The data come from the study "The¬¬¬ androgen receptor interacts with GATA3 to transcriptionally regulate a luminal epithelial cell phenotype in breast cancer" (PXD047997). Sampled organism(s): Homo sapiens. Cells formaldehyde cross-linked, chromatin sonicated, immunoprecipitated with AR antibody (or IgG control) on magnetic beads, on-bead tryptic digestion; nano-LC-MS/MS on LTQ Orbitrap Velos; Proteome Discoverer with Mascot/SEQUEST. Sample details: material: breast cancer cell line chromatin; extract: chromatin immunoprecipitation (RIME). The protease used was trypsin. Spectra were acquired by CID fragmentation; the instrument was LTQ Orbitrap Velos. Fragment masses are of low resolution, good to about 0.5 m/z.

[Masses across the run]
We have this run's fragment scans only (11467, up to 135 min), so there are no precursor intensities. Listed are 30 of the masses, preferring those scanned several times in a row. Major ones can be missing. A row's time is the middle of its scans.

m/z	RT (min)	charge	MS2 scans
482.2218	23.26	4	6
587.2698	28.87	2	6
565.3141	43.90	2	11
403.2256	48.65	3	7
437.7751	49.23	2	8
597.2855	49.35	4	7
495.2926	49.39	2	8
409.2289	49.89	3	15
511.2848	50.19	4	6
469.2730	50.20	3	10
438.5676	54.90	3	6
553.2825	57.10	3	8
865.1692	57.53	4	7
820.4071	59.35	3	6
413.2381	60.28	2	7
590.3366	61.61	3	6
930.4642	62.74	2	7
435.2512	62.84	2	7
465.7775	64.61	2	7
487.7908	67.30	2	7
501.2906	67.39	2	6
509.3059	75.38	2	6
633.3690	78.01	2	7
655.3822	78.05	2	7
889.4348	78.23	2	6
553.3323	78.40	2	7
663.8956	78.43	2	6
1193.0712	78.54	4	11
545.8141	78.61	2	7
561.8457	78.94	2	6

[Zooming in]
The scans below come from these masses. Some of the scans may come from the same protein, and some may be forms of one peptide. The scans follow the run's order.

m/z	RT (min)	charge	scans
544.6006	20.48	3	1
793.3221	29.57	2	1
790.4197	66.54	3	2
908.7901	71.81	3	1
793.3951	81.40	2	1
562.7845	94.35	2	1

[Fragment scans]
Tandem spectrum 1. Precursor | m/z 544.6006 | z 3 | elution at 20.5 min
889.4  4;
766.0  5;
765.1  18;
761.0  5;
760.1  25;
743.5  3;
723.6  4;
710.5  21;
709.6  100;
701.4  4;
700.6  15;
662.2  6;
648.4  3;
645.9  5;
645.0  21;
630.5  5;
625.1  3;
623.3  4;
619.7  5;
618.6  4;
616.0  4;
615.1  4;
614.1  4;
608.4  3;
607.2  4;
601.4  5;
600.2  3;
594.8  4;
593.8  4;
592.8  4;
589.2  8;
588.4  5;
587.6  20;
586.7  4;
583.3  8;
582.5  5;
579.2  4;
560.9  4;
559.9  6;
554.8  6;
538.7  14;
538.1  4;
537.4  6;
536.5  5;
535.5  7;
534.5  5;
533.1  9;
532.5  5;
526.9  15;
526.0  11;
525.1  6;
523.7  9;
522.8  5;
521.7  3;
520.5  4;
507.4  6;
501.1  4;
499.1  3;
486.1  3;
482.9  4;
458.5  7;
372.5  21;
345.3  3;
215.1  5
Rank 1: LTEDEEGN[Deamidated]AKLQQR, fairly confident, 95%
Ion assignments:
b2 215.1
y6++ 372.5
precursor-H2O+++ 538.7
y10++ 587.6
y11++ 645.0
y12-H2O++ 700.6
y12++ 709.6
y6 743.5
y13++ 760.1
b8 889.4

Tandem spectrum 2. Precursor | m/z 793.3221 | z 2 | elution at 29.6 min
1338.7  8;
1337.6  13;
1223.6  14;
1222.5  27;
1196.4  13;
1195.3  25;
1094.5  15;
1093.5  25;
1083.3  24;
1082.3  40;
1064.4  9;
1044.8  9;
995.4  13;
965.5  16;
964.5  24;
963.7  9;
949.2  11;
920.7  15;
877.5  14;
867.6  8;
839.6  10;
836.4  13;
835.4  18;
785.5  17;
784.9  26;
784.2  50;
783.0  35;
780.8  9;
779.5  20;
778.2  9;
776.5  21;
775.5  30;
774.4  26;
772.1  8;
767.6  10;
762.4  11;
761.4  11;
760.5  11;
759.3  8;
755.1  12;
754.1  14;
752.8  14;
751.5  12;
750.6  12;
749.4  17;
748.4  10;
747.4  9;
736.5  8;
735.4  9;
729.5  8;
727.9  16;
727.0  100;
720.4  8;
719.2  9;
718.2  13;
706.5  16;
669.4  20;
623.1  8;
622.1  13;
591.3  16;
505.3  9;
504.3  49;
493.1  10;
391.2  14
Rank 1: KYVISDEEEEDDD, confident, 99%
Ion assignments:
b3 391.2
y4 493.1
b4 504.3
b4 M+1 505.3
b5 591.3
y5 622.1
b6 706.5
b12++ 727.0
precursor-H2O++ 784.2
b7 835.4
b8 964.5
b8 M+1 965.5
y8 995.4
y9 1082.3
y9 M+1 1083.3
b9 1093.5
b9 M+1 1094.5
y10 1195.3
y10 M+1 1196.4
b10 1222.5
b10 M+1 1223.6
b11 1337.6
b11 M+1 1338.7

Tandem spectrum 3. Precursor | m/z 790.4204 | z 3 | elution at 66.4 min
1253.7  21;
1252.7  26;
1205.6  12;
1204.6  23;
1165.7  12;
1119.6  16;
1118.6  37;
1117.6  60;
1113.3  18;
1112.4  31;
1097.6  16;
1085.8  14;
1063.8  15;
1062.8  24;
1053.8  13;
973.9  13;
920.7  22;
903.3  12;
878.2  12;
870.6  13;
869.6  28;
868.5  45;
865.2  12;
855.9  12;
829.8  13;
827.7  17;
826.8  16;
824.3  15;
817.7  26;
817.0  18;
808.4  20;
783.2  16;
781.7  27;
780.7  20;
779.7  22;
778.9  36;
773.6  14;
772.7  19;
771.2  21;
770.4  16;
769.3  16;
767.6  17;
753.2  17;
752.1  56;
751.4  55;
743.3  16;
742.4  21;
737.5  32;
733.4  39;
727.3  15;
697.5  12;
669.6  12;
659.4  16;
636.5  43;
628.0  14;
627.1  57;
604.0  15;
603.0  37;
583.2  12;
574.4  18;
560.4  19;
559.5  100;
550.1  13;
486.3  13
Rank 1: GDPIKILMPSLSPTMEEGNIVK, fairly confident, 90%
Ion assignments:
y10++ 559.5
y11++ 603.0
b12++ 627.1
y6 659.4
y20+++ 733.4
b7 737.5
y14++ 751.4
y15++ 817.0
b16++ 855.9
b8 868.5
b8 M+1 869.6
b17++ 920.7
b20++ 1062.8
b21++ 1112.4
y10 1117.6
y10 M+1 1118.6
b11 1165.7
y11 1204.6
y11 M+1 1205.6
b12 1252.7
b12 M+1 1253.7

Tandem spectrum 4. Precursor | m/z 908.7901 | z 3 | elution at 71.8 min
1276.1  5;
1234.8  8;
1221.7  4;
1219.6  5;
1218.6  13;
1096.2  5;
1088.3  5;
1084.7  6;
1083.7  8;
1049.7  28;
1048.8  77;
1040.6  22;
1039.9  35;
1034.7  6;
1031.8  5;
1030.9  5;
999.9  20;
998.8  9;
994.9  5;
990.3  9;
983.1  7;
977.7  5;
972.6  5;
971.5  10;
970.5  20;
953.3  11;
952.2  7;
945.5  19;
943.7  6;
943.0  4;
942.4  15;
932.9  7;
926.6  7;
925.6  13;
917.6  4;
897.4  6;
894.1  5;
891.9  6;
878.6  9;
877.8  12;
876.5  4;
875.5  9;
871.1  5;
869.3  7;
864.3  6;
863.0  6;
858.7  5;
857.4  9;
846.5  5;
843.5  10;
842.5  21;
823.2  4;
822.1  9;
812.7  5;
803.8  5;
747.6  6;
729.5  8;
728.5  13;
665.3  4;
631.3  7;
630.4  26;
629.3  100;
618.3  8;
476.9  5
Rank 1: EKPYFPIPEEYTFIQNVPLEDR, confident, 99%
Ion assignments:
y5 629.3
y5 M+1 630.4
b5 665.3
y6 728.5
y7 842.5
y7 M+1 843.5
b7-H2O 857.4
b7 875.5
b7 M+1 876.5
b14++ 877.8
y15++ 925.6
b15++ 942.4
y8 970.5
y8 M+1 971.5
b16++ 998.8
b17-H2O++ or b17-NH3++ 1039.9
b17++ 1048.8
y9 1083.7
y9 M+1 1084.7
b20++ 1218.6

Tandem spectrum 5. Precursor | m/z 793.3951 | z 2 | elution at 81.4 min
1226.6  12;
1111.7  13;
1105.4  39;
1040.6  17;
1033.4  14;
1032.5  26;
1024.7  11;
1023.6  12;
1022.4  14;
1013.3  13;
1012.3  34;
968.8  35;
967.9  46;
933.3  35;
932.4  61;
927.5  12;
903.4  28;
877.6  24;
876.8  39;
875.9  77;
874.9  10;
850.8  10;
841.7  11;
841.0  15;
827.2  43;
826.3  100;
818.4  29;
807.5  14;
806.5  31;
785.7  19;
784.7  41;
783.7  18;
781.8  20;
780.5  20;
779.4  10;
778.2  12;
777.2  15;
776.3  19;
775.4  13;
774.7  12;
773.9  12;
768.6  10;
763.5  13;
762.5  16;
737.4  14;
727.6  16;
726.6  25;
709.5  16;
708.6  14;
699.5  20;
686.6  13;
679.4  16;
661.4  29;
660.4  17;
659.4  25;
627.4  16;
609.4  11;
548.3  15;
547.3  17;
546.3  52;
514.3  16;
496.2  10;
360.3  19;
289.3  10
Rank 1: LTMESFAFLWAGGR, confident, 99%
Ion assignments:
y3 289.3
y4 360.3
y5 546.3
y5 M+1 547.3
y6 659.4
y12++ 686.6
b6 709.5
b7-H2O 762.5
b7 780.5
precursor-H2O++ 784.7
y7 806.5
y7 M+1 807.5
b8 927.5
y9 1024.7
b9 1040.6
y10 1111.7
b10 1226.6

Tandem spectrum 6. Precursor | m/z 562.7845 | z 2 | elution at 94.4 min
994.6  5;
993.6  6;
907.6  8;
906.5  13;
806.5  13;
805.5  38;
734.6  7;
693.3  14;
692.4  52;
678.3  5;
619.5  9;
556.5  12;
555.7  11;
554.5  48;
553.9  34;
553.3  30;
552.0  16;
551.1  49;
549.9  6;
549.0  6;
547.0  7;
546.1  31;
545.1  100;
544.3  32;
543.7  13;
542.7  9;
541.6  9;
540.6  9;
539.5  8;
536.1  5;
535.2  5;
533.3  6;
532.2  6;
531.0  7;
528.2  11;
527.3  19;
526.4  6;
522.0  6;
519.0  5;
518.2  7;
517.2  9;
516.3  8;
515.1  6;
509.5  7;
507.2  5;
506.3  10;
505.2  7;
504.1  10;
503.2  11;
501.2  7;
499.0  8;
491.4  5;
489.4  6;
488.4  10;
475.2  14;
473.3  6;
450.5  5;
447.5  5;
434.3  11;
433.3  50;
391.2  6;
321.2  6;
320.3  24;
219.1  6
Rank 1: NYLDWLTSI, confident, 99%
Ion assignments:
y2 219.1
y3 320.3
b3 391.2
y4 433.3
y4 M+1 434.3
b4 506.3
precursor-H2O++ 553.9
y5 619.5
b5 692.4
b5 M+1 693.3
y6 734.6
b6 805.5
b6 M+1 806.5
b7 906.5
b7 M+1 907.6
b8 993.6
b8 M+1 994.6

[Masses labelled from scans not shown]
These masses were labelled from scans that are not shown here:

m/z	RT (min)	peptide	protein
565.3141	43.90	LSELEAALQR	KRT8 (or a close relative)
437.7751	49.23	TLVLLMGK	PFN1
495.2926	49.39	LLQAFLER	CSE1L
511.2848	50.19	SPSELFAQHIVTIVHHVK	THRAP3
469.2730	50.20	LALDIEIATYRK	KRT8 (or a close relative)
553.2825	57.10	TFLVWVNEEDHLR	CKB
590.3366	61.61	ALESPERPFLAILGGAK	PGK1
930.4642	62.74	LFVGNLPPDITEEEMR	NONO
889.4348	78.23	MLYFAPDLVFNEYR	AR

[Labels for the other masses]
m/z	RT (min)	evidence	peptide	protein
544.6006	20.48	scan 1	LTEDEEGN[Deamidated]AKLQQR	PDHX
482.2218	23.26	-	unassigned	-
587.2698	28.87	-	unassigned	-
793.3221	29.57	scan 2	KYVISDEEEEDDD	LEO1
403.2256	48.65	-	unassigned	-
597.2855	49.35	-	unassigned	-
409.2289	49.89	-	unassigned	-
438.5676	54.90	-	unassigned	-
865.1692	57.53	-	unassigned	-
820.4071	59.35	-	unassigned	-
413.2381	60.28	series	probably an ethoxylated polymer, in a series with steps of C2H4O	-
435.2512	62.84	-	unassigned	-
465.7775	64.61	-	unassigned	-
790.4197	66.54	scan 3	GDPIKILMPSLSPTMEEGNIVK	PDHX
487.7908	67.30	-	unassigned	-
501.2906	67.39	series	probably an ethoxylated polymer, in a series with steps of C2H4O	-
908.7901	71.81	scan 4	EKPYFPIPEEYTFIQNVPLEDR	HNRNPU
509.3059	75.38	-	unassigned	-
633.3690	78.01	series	probably an ethoxylated polymer, in a series with steps of C2H4O	-
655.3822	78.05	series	probably an ethoxylated polymer, in a series with steps of C2H4O	-
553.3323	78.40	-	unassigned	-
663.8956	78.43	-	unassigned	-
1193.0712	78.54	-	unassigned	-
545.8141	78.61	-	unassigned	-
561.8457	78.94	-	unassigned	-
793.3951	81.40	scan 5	LTMESFAFLWAGGR	HNRNPU
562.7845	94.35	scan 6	NYLDWLTSI	LONP1

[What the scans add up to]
- Scans 1 and 3: 2 peptides of Pyruvate dehydrogenase protein X component, mitochondrial (PDHX, O00330). These scans cover residues 54-75 and 451-464 of its 501 residues.
- Scans 4 and 5: 2 peptides of Heterogeneous nuclear ribonucleoprotein U (HNRNPU, Q00839). These scans cover residues 311-324 and 463-484 of its 825 residues.